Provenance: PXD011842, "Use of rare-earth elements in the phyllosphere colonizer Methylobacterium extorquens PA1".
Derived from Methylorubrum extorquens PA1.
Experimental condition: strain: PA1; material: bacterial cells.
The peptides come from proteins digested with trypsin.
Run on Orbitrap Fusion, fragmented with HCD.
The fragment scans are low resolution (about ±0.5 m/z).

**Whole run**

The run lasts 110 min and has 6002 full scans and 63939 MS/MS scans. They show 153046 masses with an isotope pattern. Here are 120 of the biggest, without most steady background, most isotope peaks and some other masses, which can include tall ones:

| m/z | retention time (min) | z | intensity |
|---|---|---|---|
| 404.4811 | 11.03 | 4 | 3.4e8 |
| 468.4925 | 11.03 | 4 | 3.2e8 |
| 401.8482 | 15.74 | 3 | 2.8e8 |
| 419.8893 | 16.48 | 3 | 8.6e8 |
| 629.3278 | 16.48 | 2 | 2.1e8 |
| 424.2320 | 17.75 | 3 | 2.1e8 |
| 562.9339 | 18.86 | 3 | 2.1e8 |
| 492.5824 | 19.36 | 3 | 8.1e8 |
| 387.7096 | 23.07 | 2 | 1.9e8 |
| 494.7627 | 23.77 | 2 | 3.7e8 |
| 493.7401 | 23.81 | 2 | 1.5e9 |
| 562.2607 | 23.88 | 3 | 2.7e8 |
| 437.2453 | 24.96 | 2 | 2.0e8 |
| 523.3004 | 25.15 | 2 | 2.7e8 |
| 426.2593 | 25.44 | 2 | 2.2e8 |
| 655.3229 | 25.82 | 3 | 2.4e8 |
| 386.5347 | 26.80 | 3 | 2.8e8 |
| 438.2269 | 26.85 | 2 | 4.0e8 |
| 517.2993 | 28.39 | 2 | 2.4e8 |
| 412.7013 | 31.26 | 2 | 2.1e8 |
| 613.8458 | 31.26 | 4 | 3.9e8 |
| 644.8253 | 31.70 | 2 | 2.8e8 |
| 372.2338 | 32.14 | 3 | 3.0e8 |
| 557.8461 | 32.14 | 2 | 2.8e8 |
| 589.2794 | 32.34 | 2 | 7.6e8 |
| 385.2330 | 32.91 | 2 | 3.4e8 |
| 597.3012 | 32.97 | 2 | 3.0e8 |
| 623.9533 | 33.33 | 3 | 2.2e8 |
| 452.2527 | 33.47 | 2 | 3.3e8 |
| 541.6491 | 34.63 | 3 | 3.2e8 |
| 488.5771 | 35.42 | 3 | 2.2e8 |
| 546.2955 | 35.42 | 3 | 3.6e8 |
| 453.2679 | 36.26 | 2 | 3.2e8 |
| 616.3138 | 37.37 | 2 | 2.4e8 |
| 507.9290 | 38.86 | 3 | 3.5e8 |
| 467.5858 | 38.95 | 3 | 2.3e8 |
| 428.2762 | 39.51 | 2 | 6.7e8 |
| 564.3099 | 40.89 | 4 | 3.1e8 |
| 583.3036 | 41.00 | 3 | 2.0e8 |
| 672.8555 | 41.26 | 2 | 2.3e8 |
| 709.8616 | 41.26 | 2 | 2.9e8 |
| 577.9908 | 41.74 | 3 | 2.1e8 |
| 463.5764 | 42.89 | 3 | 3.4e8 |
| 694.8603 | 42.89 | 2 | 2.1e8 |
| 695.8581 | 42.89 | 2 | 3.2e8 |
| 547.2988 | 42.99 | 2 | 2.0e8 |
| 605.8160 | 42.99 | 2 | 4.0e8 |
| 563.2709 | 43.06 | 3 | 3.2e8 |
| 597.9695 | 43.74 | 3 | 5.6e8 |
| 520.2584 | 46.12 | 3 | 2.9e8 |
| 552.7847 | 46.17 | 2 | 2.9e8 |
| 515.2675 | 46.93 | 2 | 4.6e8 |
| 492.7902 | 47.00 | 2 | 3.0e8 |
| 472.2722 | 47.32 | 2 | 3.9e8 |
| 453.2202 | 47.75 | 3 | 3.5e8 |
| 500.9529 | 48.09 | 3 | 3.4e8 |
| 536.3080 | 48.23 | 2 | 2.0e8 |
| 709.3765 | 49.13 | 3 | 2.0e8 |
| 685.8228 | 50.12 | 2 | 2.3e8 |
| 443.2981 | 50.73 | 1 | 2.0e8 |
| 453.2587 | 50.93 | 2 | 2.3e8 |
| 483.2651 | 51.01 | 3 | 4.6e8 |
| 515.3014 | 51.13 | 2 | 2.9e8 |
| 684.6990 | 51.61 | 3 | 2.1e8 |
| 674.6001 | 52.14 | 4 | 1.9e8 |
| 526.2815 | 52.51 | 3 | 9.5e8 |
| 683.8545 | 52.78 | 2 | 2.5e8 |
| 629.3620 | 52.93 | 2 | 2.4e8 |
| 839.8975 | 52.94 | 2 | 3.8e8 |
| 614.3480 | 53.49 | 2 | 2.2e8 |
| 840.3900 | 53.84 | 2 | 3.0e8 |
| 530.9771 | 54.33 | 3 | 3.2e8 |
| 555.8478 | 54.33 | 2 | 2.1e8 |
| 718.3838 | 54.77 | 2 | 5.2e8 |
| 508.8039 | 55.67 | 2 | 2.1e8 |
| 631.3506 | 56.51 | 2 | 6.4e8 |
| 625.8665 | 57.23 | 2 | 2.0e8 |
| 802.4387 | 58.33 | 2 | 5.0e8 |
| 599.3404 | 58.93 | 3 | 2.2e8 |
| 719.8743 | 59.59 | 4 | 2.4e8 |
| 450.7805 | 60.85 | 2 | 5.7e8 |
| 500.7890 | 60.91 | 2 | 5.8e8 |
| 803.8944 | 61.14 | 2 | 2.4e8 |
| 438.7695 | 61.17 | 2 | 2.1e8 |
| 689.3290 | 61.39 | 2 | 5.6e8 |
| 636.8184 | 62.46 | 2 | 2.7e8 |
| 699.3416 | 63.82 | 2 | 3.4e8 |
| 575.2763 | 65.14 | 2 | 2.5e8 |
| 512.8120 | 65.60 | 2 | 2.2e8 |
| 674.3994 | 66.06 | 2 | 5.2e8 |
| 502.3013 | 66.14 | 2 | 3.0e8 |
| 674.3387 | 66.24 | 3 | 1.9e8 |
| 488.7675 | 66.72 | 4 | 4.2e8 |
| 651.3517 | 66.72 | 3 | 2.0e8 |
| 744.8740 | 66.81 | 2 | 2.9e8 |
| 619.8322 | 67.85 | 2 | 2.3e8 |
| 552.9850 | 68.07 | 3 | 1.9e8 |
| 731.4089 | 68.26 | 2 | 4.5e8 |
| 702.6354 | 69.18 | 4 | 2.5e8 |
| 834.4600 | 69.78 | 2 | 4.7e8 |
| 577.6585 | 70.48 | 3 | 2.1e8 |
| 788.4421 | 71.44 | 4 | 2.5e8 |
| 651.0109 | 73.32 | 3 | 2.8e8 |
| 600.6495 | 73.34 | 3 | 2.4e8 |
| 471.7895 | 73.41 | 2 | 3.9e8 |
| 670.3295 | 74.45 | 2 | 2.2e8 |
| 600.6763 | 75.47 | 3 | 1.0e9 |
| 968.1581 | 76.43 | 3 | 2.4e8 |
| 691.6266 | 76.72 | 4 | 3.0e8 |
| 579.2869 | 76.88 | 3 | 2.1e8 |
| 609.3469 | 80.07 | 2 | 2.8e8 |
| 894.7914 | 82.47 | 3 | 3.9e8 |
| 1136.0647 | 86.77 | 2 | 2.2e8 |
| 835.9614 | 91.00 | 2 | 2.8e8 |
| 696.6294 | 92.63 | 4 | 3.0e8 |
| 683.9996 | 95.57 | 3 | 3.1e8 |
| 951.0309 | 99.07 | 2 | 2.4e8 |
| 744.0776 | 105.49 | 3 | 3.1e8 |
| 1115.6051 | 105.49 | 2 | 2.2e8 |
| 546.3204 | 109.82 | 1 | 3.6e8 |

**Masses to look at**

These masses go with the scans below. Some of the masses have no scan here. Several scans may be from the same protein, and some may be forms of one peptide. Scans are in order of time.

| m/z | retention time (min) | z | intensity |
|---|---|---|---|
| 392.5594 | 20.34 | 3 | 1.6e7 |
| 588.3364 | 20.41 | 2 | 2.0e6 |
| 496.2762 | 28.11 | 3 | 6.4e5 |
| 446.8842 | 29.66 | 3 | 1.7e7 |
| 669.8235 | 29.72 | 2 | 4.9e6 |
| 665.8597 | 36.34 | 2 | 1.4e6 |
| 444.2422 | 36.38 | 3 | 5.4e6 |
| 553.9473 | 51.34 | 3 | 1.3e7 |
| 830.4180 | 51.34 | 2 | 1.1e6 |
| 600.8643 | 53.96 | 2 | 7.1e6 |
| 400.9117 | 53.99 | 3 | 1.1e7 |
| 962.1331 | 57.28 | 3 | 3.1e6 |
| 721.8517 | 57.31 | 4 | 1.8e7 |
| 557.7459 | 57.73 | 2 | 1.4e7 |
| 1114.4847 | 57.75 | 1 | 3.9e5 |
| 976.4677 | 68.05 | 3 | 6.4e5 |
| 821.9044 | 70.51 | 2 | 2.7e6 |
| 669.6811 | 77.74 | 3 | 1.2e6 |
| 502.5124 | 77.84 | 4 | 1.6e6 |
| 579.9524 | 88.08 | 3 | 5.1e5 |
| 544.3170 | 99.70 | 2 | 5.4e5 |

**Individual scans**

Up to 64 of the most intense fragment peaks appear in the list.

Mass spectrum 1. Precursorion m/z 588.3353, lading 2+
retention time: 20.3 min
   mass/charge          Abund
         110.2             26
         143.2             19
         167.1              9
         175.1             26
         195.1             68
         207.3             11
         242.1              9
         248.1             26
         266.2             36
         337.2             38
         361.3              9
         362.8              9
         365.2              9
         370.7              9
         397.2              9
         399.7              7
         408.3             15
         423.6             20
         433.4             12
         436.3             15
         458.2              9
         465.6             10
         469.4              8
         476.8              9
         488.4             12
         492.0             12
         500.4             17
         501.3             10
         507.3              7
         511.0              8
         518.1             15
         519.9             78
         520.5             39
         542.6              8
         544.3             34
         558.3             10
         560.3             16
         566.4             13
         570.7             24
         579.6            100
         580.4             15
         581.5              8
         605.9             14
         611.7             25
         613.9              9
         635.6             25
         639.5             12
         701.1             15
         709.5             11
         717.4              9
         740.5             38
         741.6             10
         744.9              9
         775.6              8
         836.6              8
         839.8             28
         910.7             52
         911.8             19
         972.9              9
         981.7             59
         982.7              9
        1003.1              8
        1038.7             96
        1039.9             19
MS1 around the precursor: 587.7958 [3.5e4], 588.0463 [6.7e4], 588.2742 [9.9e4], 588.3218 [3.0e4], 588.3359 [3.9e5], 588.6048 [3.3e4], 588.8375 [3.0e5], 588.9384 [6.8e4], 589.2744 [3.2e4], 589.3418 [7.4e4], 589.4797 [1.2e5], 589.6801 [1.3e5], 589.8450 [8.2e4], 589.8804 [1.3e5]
Explained peaks:
175.1,y1 +R
639.5,y5
740.5,y6 +T
839.8,y7 +V
910.7,y8 +A
981.7,y9 +A
1038.7,y10 +G
519.9,y10++
195.1,b2 +HG
266.2,b3 +A
337.2,b4 +A
436.3,b5 +V
775.6,b8 +TTH
248.1,b3-H2O
167.1,a2
579.6,precursor-H2O++
741.6,y6 isotope
911.8,y8 isotope
982.7,y9 isotope
1039.9,y10 isotope
Rank 1: HGAAVTTHLLR - 99%
Protein: UspA domain-containing protein (TK0001_4715, A0A2N9AVN2, Methylorubrum extorquens)

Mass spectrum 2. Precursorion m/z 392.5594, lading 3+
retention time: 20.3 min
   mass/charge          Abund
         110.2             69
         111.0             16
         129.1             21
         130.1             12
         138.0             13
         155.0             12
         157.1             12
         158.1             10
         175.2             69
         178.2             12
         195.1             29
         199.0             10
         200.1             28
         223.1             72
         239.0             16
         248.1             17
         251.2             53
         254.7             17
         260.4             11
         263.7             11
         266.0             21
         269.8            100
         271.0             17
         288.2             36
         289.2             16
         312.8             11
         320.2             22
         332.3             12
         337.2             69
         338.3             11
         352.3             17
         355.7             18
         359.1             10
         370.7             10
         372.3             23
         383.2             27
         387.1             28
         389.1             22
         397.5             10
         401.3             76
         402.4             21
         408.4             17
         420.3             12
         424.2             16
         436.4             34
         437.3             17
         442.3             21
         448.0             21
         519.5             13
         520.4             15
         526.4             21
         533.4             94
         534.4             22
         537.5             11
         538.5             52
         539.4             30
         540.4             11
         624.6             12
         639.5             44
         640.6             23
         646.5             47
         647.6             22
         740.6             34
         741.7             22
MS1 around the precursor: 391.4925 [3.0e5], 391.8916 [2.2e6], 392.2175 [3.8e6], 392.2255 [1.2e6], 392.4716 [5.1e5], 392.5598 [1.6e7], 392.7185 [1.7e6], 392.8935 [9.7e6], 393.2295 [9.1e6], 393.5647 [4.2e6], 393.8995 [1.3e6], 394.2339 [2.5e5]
The same neutral mass as scan 1, in a different charge state and at about the same time. Shared peaks include scan 1's b2, b4, b5, y1, y5 and y6.
Explained peaks:
175.2,y1 +R
288.2,y2 +L
401.3,y3 +L
538.5,y4 +H
639.5,y5 +T
740.6,y6 +T
370.7,y6++
420.3,y7++ +V
195.1,b2 +HG
337.2,b4 +AA
436.4,b5 +V
110.2,imm. H
402.4,y3 isotope
640.6,y5 isotope
Rank 1: HGAAVTTHLLR - 99%
Protein: UspA domain-containing protein (TK0001_4715, A0A2N9AVN2, Methylorubrum extorquens)

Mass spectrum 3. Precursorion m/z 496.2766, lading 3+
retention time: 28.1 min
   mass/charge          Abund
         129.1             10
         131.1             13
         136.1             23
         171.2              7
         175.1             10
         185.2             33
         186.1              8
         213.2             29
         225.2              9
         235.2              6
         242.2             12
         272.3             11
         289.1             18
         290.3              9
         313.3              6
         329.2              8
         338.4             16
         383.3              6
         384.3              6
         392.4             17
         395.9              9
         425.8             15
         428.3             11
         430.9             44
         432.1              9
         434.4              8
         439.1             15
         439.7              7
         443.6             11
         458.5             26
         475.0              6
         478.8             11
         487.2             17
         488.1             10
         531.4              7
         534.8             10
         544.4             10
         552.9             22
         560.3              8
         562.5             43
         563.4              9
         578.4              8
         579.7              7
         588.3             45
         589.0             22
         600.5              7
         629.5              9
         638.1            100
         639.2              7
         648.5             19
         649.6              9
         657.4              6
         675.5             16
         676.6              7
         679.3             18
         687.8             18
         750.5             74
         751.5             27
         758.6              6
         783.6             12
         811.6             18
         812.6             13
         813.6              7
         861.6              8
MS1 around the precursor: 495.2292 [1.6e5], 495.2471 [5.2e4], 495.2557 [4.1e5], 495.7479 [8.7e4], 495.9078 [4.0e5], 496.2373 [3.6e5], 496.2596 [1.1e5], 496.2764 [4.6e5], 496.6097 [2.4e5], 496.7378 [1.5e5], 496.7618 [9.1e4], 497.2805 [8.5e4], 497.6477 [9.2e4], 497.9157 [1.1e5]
Explained peaks:
175.1,y1 +R
531.4,y4 +EAR
675.5,y6 +GS
338.4,y6++
395.9,y7++ +D
552.9,y9++ +WK
588.3,y10++ +A
638.1,y11++ +V
687.8,y12++ +V
213.2,b2 +IV
383.3,b4 +VA
478.8,b9++
313.3,y2-H2O
384.3,y3-H2O
600.5,y5-H2O
329.2,y6-H2O++
185.2,a2
676.6,y6 isotope
Rank 1: IVVAWKDGSEARR - 99%
Protein: UspA domain-containing protein (TK0001_4715, A0A2N9AVN2, Methylorubrum extorquens)

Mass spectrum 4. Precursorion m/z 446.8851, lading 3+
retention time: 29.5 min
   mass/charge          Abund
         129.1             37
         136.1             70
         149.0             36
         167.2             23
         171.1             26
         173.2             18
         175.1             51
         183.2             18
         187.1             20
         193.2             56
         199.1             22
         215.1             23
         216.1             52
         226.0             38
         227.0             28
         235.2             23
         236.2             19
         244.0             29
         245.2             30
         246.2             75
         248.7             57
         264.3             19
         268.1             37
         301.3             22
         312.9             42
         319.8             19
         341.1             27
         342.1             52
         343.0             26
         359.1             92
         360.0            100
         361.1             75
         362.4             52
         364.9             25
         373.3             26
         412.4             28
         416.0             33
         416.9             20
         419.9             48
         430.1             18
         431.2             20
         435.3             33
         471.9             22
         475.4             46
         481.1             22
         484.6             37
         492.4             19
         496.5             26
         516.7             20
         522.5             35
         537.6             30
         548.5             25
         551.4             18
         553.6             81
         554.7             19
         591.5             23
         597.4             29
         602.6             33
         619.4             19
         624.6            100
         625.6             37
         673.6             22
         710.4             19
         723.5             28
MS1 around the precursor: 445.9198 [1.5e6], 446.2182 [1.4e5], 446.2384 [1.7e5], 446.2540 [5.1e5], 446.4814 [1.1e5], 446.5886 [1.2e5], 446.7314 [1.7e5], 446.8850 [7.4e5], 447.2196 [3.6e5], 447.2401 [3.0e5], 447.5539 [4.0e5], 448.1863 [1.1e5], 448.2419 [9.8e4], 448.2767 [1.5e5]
Explained peaks:
175.1,y1 +R
246.2,y2 +A
359.1,y3 +L
496.5,y4 +H
553.6,y5 +G
624.6,y6 +A
312.9,y6++
723.5,y7 +V
362.4,y7++
419.9,y8++ +D
484.6,y9++ +E
548.5,y11++ +GA
244.0,b2 +NE
301.3,b3 +G
216.1,a2
554.7,y5 isotope
625.6,y6 isotope
Rank 1: NEGAEDVAGHLAR - 99%
Protein: UspA domain-containing protein (TK0001_4715, A0A2N9AVN2, Methylorubrum extorquens)

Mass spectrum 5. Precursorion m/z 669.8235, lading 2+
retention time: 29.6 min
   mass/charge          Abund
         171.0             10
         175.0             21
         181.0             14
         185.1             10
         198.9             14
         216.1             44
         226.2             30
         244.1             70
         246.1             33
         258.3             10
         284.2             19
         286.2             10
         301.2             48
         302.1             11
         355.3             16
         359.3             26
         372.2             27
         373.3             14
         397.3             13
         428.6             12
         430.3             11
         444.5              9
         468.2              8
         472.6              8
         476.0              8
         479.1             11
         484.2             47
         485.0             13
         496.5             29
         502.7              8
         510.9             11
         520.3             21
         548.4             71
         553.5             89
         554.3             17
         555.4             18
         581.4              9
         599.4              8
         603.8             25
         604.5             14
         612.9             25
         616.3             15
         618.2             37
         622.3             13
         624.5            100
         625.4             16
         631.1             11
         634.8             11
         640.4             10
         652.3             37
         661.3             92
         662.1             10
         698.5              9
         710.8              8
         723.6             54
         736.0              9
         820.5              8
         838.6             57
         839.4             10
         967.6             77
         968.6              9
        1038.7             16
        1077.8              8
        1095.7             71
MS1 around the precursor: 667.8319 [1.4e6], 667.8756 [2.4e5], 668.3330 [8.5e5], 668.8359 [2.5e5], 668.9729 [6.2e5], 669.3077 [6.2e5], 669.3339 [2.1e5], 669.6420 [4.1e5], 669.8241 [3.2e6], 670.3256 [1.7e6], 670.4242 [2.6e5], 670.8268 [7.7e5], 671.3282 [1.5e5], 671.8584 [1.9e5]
The same neutral mass as scan 4, at another charge and at about the same time. Shared peaks include that scan's y1, y2, y3, y4, y5, y6, y7 and y11++.
Explained peaks:
175.0,y1 +R
246.1,y2 +A
359.3,y3 +L
496.5,y4 +H
553.5,y5 +G
624.5,y6 +A
723.6,y7 +V
838.6,y8 +D
967.6,y9 +E
1038.7,y10 +A
1095.7,y11 +G
548.4,y11++
612.9,y12++ +E
244.1,b2 +NE
301.2,b3 +G
372.2,b4 +A
616.3,b6 +ED
820.5,y8-H2O
226.2,b2-H2O
284.2,b3-NH3
355.3,b4-NH3
216.1,a2
484.2,b5-NH3 or y9++
661.3,precursor-H2O++
554.3,y5 isotope
625.4,y6 isotope
968.6,y9 isotope
Rank 1: NEGAEDVAGHLAR - 99%
Protein: UspA domain-containing protein (TK0001_4715, A0A2N9AVN2, Methylorubrum extorquens)

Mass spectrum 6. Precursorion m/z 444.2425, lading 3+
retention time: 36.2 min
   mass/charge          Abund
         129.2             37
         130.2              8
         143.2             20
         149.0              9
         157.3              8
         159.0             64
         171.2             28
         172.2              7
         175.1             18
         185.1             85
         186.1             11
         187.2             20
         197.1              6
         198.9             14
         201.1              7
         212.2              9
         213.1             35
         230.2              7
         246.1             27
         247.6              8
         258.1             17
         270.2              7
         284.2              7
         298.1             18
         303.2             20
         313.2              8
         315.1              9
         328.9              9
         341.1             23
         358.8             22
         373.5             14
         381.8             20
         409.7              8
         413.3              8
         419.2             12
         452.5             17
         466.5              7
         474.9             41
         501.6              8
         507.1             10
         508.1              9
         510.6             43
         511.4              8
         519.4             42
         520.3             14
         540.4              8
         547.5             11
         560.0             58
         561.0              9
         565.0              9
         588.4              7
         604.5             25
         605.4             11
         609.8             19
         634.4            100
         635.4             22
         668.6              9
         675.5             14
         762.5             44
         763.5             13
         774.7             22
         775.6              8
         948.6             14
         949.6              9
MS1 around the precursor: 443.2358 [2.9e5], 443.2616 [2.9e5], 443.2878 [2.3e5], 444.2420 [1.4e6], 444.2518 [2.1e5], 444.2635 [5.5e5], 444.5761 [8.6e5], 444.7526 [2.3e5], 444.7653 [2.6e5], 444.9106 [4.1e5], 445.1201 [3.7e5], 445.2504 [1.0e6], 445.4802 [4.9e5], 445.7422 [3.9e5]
Compared with scan 3, the neutral mass is about 156.10 Da lighter. The peaks in common include that scan's b2 and y1. Moved by the same mass, divided by the ion's charge: that scan's y6 to 519.4 (y5 here), y9++ to 474.9 (y8++ here), y10++ to 510.6 (y9++ here), y11++ to 560.0 (y10++ here), y12++ to 609.8 (y11++ here).
Explained peaks:
175.1,y1 +R
246.1,y2 +A
519.4,y5 +GSE
634.4,y6 +D
762.5,y7 +K
381.8,y7++
948.6,y8 +W
474.9,y8++
510.6,y9++ +A
560.0,y10++ +V
609.8,y11++ +V
213.1,b2 +IV
157.3,y1-H2O
185.1,a2
284.2,a3
159.0,imm. W
520.3,y5 isotope
635.4,y6 isotope
763.5,y7 isotope
949.6,y8 isotope
Rank 1: IVVAWKDGSEAR - 99%
Protein: UspA domain-containing protein (TK0001_4715, A0A2N9AVN2, Methylorubrum extorquens)

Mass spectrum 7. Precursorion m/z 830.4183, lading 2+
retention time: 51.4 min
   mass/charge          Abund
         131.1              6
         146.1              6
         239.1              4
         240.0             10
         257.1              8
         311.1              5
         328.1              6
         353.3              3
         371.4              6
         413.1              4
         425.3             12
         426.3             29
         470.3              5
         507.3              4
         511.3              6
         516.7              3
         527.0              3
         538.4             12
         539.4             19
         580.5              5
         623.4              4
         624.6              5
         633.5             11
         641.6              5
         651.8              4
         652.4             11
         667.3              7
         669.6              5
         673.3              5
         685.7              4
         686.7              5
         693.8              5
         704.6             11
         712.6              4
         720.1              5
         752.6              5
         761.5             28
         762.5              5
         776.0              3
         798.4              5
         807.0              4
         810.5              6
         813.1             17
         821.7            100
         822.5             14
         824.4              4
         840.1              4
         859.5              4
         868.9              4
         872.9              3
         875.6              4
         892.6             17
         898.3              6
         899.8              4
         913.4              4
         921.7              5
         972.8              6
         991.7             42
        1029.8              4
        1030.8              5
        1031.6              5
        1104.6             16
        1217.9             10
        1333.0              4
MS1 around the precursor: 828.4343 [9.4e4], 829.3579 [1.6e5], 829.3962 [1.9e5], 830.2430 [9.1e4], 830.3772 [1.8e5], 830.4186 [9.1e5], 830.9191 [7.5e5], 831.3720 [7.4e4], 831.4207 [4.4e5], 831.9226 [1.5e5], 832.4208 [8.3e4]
Explained peaks:
470.3,y4
633.5,y5 +Y
704.6,y6 +A
761.5,y7 +G
892.6,y8 +M
991.7,y9 +V
1104.6,y10 +I
1217.9,y11 +L
257.1,b2 +QQ
328.1,b3 +A
669.6,b6 +DLI
875.6,y8-NH3
240.0,b2-NH3
311.1,b3-NH3
425.3,b4-H2O
426.3,b4-NH3
538.4,b5-H2O
539.4,b5-NH3
652.4,b6-NH3
641.6,a6
821.7,precursor-H2O++
762.5,y7 isotope
Rank 1: QQADLIVMGAYGHTR - 99%
Protein: UspA domain-containing protein (TK0001_4715, A0A2N9AVN2, Methylorubrum extorquens)

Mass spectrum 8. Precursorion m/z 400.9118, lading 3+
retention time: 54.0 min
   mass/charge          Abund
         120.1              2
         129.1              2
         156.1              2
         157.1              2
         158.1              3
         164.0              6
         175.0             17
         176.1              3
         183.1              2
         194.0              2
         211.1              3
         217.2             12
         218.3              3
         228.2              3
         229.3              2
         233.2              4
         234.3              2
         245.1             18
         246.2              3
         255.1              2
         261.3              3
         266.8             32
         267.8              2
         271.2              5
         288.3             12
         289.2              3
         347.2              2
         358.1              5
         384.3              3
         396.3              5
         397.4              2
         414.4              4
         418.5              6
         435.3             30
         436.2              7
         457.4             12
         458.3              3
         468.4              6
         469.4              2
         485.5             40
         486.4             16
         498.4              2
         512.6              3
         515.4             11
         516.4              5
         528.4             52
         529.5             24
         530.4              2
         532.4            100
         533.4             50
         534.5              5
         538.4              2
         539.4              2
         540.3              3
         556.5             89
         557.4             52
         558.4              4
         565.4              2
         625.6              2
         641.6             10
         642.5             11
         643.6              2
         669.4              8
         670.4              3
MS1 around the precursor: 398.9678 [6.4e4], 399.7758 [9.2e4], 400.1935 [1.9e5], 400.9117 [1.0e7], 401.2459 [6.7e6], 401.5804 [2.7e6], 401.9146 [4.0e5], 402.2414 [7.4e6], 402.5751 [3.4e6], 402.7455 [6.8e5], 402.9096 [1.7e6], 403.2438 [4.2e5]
Explained peaks:
175.0,y1 +R
288.3,y2 +I
435.3,y3 +F
532.4,y4 +P
266.8,y4++
228.2,b2 +RA
414.4,b4 +VS
485.5,b5 +A
556.5,b6 +A
669.4,b7 +L
457.4,b9++ +PF
271.2,y2-NH3
515.4,y4-NH3
211.1,b2-NH3
396.3,b4-H2O
436.2,y3 isotope
486.4,b5 isotope
670.4,b7 isotope
Rank 1: RAVSAALPFIR - 99%
Protein: UspA domain-containing protein (TK0001_4715, A0A2N9AVN2, Methylorubrum extorquens)

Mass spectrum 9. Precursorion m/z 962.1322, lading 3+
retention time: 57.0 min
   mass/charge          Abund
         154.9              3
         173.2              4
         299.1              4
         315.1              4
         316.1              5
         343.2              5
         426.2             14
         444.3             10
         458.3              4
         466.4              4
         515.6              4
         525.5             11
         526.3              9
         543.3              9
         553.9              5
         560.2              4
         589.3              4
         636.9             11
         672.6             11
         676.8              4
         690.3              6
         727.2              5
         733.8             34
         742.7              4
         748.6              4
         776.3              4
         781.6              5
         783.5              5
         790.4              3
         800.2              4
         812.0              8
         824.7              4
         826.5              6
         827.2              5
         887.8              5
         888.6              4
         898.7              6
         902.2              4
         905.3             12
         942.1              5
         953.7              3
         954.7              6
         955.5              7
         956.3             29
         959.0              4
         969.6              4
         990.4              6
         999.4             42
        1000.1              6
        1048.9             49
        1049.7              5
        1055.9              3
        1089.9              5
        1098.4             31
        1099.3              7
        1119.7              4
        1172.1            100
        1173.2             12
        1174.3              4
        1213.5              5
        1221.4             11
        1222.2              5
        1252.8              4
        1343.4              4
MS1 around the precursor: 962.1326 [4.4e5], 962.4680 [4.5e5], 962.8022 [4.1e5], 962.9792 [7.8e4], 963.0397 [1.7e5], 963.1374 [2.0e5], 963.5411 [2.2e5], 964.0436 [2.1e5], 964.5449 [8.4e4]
Explained peaks:
783.5,y15++
812.0,y16++ +G
905.3,y18++ +GE
955.5,y19++ +T
999.4,y20++ +S
1048.9,y21++ +V
1098.4,y22++ +V
1172.1,y23++ +F
1221.4,y24++ +V
316.1,b3 +EAD
444.3,b4 +Q
543.3,b5 +V
690.3,b6 +F
426.2,b4-H2O
173.2,a2
956.3,precursor-H2O+++
Rank 1: EADQVFVVSTGEGARNEGAEDVAGHLAR - 90%
Protein: UspA domain-containing protein (TK0001_4715, A0A2N9AVN2, Methylorubrum extorquens)

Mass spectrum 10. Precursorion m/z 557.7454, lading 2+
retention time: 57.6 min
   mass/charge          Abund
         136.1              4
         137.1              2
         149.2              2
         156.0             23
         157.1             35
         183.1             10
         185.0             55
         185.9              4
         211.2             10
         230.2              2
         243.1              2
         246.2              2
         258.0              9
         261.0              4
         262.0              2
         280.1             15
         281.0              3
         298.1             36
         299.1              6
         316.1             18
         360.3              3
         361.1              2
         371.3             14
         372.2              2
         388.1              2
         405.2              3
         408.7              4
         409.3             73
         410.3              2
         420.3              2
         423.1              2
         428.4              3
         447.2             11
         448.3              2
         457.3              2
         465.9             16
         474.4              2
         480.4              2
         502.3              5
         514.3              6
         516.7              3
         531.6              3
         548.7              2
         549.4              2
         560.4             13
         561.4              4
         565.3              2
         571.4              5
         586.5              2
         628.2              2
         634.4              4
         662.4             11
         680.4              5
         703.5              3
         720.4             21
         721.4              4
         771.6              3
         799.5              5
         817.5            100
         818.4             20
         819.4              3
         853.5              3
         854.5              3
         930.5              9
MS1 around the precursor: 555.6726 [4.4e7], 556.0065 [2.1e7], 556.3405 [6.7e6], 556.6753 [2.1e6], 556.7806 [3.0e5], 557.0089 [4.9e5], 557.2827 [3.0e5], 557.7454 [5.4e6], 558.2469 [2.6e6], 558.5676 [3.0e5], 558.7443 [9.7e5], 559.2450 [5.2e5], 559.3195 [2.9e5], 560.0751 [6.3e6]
Explained peaks:
156.0,y1 +H
316.1,y2 +C[Carbamidomethyl]
447.2,y3 +M
560.4,y4 +L
720.4,y5 +C[Carbamidomethyl]
817.5,y6 +P
409.3,y6++
930.5,y7 +L
465.9,y7++
185.0,b2 +SP
799.5,b7
280.1,b3-H2O
157.1,a2
298.1,b3 or y2-H2O
448.3,y3 isotope
561.4,y4 isotope
721.4,y5 isotope
818.4,y6 isotope
Rank 1: SPLPC[Carbamidomethyl]LMC[Carbamidomethyl]H - 99%
Protein: UspA domain-containing protein (TK0001_4715, A0A2N9AVN2, Methylorubrum extorquens)

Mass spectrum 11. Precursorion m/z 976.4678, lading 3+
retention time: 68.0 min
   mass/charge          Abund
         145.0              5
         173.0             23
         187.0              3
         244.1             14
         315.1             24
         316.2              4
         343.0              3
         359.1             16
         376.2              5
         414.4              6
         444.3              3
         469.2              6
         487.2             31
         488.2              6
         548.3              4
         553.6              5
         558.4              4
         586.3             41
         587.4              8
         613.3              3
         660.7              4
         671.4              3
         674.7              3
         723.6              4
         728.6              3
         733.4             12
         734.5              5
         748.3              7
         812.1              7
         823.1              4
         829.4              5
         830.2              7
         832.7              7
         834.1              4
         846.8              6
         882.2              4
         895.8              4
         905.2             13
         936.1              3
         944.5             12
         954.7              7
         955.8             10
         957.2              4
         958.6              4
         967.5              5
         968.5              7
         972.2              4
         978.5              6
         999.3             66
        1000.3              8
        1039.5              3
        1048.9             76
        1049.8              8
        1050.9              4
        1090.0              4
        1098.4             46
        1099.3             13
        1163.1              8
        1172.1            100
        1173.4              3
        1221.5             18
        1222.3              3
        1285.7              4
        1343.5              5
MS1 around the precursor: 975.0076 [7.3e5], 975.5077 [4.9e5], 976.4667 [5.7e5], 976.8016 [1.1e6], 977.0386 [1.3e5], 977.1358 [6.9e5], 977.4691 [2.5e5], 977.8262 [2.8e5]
Compared with scan 9, the neutral mass is about 43.01 Da heavier. Recurring here: scan 9's y16++, y18++, y19++, y20++, y21++, y22++, y23++ and y24++. Moved by the same mass: that scan's b3 to 359.1, b4 to 487.2, b5 to 586.3, b6 to 733.4.
Explained peaks:
723.6,y7
967.5,y9 +ED
548.3,y11++ +GA
812.1,y16++
905.2,y18++ +GE
955.8,y19++ +T
999.3,y20++ +S
1048.9,y21++ +V
1098.4,y22++ +V
1172.1,y23++ +F
1221.5,y24++ +V
173.0,b1 +[Carbamyl]-E
244.1,b2 +A
359.1,b3 +D
487.2,b4 +Q
586.3,b5 +V
733.4,b6 +F
469.2,b4-H2O
488.2,b4 isotope
587.4,b5 isotope
734.5,b6 isotope
Rank 1: [Carbamyl]-EADQVFVVSTGEGARNEGAEDVAGHLAR - 90%
Protein: UspA domain-containing protein (TK0001_4715, A0A2N9AVN2, Methylorubrum extorquens)

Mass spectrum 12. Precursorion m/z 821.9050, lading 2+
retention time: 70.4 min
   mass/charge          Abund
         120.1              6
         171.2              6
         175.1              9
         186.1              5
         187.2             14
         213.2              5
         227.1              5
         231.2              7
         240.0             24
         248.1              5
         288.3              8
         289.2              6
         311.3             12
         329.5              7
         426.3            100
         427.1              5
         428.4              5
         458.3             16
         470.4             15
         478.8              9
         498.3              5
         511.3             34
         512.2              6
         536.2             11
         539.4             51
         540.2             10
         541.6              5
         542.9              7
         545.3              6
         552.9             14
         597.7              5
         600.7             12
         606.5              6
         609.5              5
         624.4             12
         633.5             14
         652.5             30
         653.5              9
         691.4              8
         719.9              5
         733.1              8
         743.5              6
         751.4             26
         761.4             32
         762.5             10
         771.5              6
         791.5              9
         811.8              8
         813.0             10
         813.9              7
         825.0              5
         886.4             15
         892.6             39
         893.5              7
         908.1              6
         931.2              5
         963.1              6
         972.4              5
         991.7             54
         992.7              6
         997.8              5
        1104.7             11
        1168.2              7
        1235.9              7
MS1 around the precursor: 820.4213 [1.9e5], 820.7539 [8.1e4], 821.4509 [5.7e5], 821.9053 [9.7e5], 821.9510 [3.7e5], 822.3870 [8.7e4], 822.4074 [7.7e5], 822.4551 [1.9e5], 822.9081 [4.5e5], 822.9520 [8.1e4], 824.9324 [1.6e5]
Relative to scan 7, the neutral mass is about 17.03 Da lighter. The peaks in common include that scan's y4, y5, y7, y8, y9 and y10. Moved by the same mass: scan 7's b3 to 311.3, b6 to 652.5.
Explained peaks:
175.1,y1 +R
470.4,y4 +GHT
633.5,y5 +Y
761.4,y7 +GA
892.6,y8 +M
991.7,y9 +V
1104.7,y10 +I
552.9,y10++
609.5,y11++ +L
311.3,b3 +[Gln->pyro-Glu]-QQA
426.3,b4 +D
539.4,b5 +L
652.5,b6 +I
751.4,b7 +V
743.5,y7-H2O
600.7,y11-H2O++
624.4,a6
813.0,precursor-H2O++
427.1,b4 isotope
653.5,b6 isotope
762.5,y7 isotope
893.5,y8 isotope
Rank 1: [Gln->pyro-Glu]-QQADLIVMGAYGHTR - 99%
Protein: UspA domain-containing protein (TK0001_4715, A0A2N9AVN2, Methylorubrum extorquens)

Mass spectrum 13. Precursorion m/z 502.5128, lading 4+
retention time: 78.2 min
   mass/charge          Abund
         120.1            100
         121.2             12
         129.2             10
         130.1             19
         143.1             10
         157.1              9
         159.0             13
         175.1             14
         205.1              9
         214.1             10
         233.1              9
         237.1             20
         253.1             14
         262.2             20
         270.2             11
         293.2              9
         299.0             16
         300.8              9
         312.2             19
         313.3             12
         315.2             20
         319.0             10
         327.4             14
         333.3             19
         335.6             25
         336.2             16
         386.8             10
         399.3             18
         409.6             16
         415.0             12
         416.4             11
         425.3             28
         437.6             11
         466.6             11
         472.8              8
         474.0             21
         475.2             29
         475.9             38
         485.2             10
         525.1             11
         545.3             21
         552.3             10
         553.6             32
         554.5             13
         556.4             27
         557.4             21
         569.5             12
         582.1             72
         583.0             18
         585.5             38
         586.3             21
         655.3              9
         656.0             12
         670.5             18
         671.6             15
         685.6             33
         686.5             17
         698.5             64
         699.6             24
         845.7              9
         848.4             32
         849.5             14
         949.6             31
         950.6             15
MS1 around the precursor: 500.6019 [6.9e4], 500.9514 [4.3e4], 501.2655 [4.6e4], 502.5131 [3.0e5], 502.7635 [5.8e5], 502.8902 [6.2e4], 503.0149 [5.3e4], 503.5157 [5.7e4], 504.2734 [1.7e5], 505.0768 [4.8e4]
Explained peaks:
175.1,y1 +R
312.2,y2 +H
425.3,y3 +L
556.4,y4 +M
685.6,y5 +E
848.4,y6 +Y
949.6,y7 +T
525.1,y8++ +V
553.6,y9++ +G
582.1,y10++ +G
655.3,y11++ +F
270.2,b2 +LR
399.3,b3 +E
585.5,b4 +W
293.2,b4++
698.5,b5 +L
845.7,b6 +F
120.1,imm. F
159.0,imm. W
686.5,y5 isotope
699.6,b5 isotope
849.5,y6 isotope
950.6,y7 isotope
Rank 1: LREWLFGGVTYEMLHR - 99%
Protein: UspA domain-containing protein (TK0001_4715, A0A2N9AVN2, Methylorubrum extorquens)

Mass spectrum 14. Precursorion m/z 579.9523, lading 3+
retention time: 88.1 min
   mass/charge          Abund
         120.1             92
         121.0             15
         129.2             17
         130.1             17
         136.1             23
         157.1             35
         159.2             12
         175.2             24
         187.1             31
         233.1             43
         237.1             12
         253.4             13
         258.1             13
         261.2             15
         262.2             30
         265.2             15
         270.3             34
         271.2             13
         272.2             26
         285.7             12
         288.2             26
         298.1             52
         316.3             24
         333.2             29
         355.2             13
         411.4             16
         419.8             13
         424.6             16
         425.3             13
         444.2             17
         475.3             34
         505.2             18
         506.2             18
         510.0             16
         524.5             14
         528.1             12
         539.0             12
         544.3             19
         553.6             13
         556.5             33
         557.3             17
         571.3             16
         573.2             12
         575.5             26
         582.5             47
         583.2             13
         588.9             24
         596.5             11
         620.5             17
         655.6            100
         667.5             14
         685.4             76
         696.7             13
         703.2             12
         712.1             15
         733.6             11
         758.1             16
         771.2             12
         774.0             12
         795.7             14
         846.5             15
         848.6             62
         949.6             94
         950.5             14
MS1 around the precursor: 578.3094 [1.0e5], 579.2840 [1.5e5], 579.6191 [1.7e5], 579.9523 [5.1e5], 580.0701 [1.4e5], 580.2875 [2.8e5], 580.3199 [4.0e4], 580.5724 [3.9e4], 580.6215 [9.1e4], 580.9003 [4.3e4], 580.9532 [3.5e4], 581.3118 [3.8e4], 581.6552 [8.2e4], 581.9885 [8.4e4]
Against scan 13, this peptide measures about 269.19 Da lighter. Recurring here: scan 13's y1, y3, y4, y5, y6, y7, y9++ and y11++. Moved by the same mass: that scan's b4 to 316.3 (b2 here).
Explained peaks:
175.2,y1 +R
425.3,y3 +LH
556.5,y4 +M
685.4,y5 +E
848.6,y6 +Y
949.6,y7 +T
553.6,y9++ +GV
655.6,y11++ +FG
712.1,y12++ +L
316.3,b2 +EW
667.5,y5-H2O
411.4,b3-H2O
288.2,a2
157.1,y2++ or y1-H2O
475.3,y7++ or y12+++
120.1,imm. F
136.1,imm. Y
159.2,imm. W
950.5,y7 isotope
Rank 1: EWLFGGVTYEMLHR - 99%
Protein: UspA domain-containing protein (TK0001_4715, A0A2N9AVN2, Methylorubrum extorquens)

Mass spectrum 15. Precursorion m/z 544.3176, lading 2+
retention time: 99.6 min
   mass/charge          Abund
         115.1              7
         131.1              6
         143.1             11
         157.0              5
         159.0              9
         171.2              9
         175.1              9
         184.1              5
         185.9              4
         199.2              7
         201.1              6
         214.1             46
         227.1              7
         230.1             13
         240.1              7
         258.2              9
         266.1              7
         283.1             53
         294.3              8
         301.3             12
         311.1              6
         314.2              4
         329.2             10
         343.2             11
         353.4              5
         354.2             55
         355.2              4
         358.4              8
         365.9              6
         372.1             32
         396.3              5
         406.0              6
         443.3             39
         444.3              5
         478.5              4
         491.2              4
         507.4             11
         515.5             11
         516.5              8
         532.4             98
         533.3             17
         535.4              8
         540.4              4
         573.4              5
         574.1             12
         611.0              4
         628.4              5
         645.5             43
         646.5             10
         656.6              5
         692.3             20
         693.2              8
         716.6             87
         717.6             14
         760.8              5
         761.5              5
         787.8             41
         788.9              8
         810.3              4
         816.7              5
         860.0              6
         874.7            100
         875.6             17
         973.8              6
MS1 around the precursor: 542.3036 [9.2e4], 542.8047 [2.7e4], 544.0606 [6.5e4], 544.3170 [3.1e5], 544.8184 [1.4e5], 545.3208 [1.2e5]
Relative to scan 8, this peptide measures about 113.09 Da lighter. The peaks in common include scan 8's y1 and y4. Moved by the same mass: that scan's b2 to 115.1 (b1 here), b4 to 301.3 (b3 here), b5 to 372.1 (b4 here), b6 to 443.3 (b5 here).
Explained peaks:
175.1,y1 +R
532.4,y4 +PFI
645.5,y5 +L
716.6,y6 +A
787.8,y7 +A
874.7,y8 +S
973.8,y9 +V
115.1,b1 +[Carbamyl]-A
214.1,b2 +V
301.3,b3 +S
372.1,b4 +A
443.3,b5 +A
515.5,y4-NH3
628.4,y5-NH3
283.1,b3-H2O
354.2,b4-H2O
535.4,precursor-H2O++
355.2,b4-H2O isotope
444.3,b5 isotope
533.3,y4 isotope
646.5,y5 isotope
717.6,y6 isotope
788.9,y7 isotope
875.6,y8 isotope
Rank 1: [Carbamyl]-AVSAALPFIR - 90%
Protein: UspA domain-containing protein (TK0001_4715, A0A2N9AVN2, Methylorubrum extorquens)

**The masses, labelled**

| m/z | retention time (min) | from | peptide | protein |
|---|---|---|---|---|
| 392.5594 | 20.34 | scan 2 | HGAAVTTHLLR | UspA domain-containing protein (A0A2N9AVN2) |
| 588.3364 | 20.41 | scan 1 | HGAAVTTHLLR | UspA domain-containing protein (A0A2N9AVN2) |
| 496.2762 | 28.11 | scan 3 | IVVAWKDGSEARR | UspA domain-containing protein (A0A2N9AVN2) |
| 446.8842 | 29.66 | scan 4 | NEGAEDVAGHLAR | UspA domain-containing protein (A0A2N9AVN2) |
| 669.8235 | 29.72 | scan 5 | NEGAEDVAGHLAR | UspA domain-containing protein (A0A2N9AVN2) |
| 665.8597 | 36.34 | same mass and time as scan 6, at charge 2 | IVVAWKDGSEAR | UspA domain-containing protein (A0A2N9AVN2) |
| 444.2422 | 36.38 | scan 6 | IVVAWKDGSEAR | UspA domain-containing protein (A0A2N9AVN2) |
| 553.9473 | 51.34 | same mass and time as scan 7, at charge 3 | QQADLIVMGAYGHTR | UspA domain-containing protein (A0A2N9AVN2) |
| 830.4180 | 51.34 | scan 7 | QQADLIVMGAYGHTR | UspA domain-containing protein (A0A2N9AVN2) |
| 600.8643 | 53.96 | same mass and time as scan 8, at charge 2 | RAVSAALPFIR | UspA domain-containing protein (A0A2N9AVN2) |
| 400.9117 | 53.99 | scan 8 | RAVSAALPFIR | UspA domain-containing protein (A0A2N9AVN2) |
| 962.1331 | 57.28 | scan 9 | EADQVFVVSTGEGARNEGAEDVAGHLAR | UspA domain-containing protein (A0A2N9AVN2) |
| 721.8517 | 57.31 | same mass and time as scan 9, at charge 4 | EADQVFVVSTGEGARNEGAEDVAGHLAR | UspA domain-containing protein (A0A2N9AVN2) |
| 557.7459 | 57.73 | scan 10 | SPLPC[Carbamidomethyl]LMC[Carbamidomethyl]H | UspA domain-containing protein (A0A2N9AVN2) |
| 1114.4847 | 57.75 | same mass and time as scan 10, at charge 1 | SPLPC[Carbamidomethyl]LMC[Carbamidomethyl]H | UspA domain-containing protein (A0A2N9AVN2) |
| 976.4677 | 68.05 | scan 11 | [Carbamyl]-EADQVFVVSTGEGARNEGAEDVAGHLAR | UspA domain-containing protein (A0A2N9AVN2) |
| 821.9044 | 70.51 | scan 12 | [Gln->pyro-Glu]-QQADLIVMGAYGHTR | UspA domain-containing protein (A0A2N9AVN2) |
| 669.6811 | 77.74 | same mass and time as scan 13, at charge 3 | LREWLFGGVTYEMLHR | UspA domain-containing protein (A0A2N9AVN2) |
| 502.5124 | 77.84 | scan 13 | LREWLFGGVTYEMLHR | UspA domain-containing protein (A0A2N9AVN2) |
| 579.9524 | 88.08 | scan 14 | EWLFGGVTYEMLHR | UspA domain-containing protein (A0A2N9AVN2) |
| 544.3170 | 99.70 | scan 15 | [Carbamyl]-AVSAALPFIR | UspA domain-containing protein (A0A2N9AVN2) |

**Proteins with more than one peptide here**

- Scans 1, 2, 3, 4, 5, 6, 7, 8, 9, 10, 11, 12, 13, 14 and 15: 11 peptides of UspA domain-containing protein (TK0001_4715, A0A2N9AVN2, Methylorubrum extorquens). These scans cover residues 154-215 and 231-270 of its 270 residues.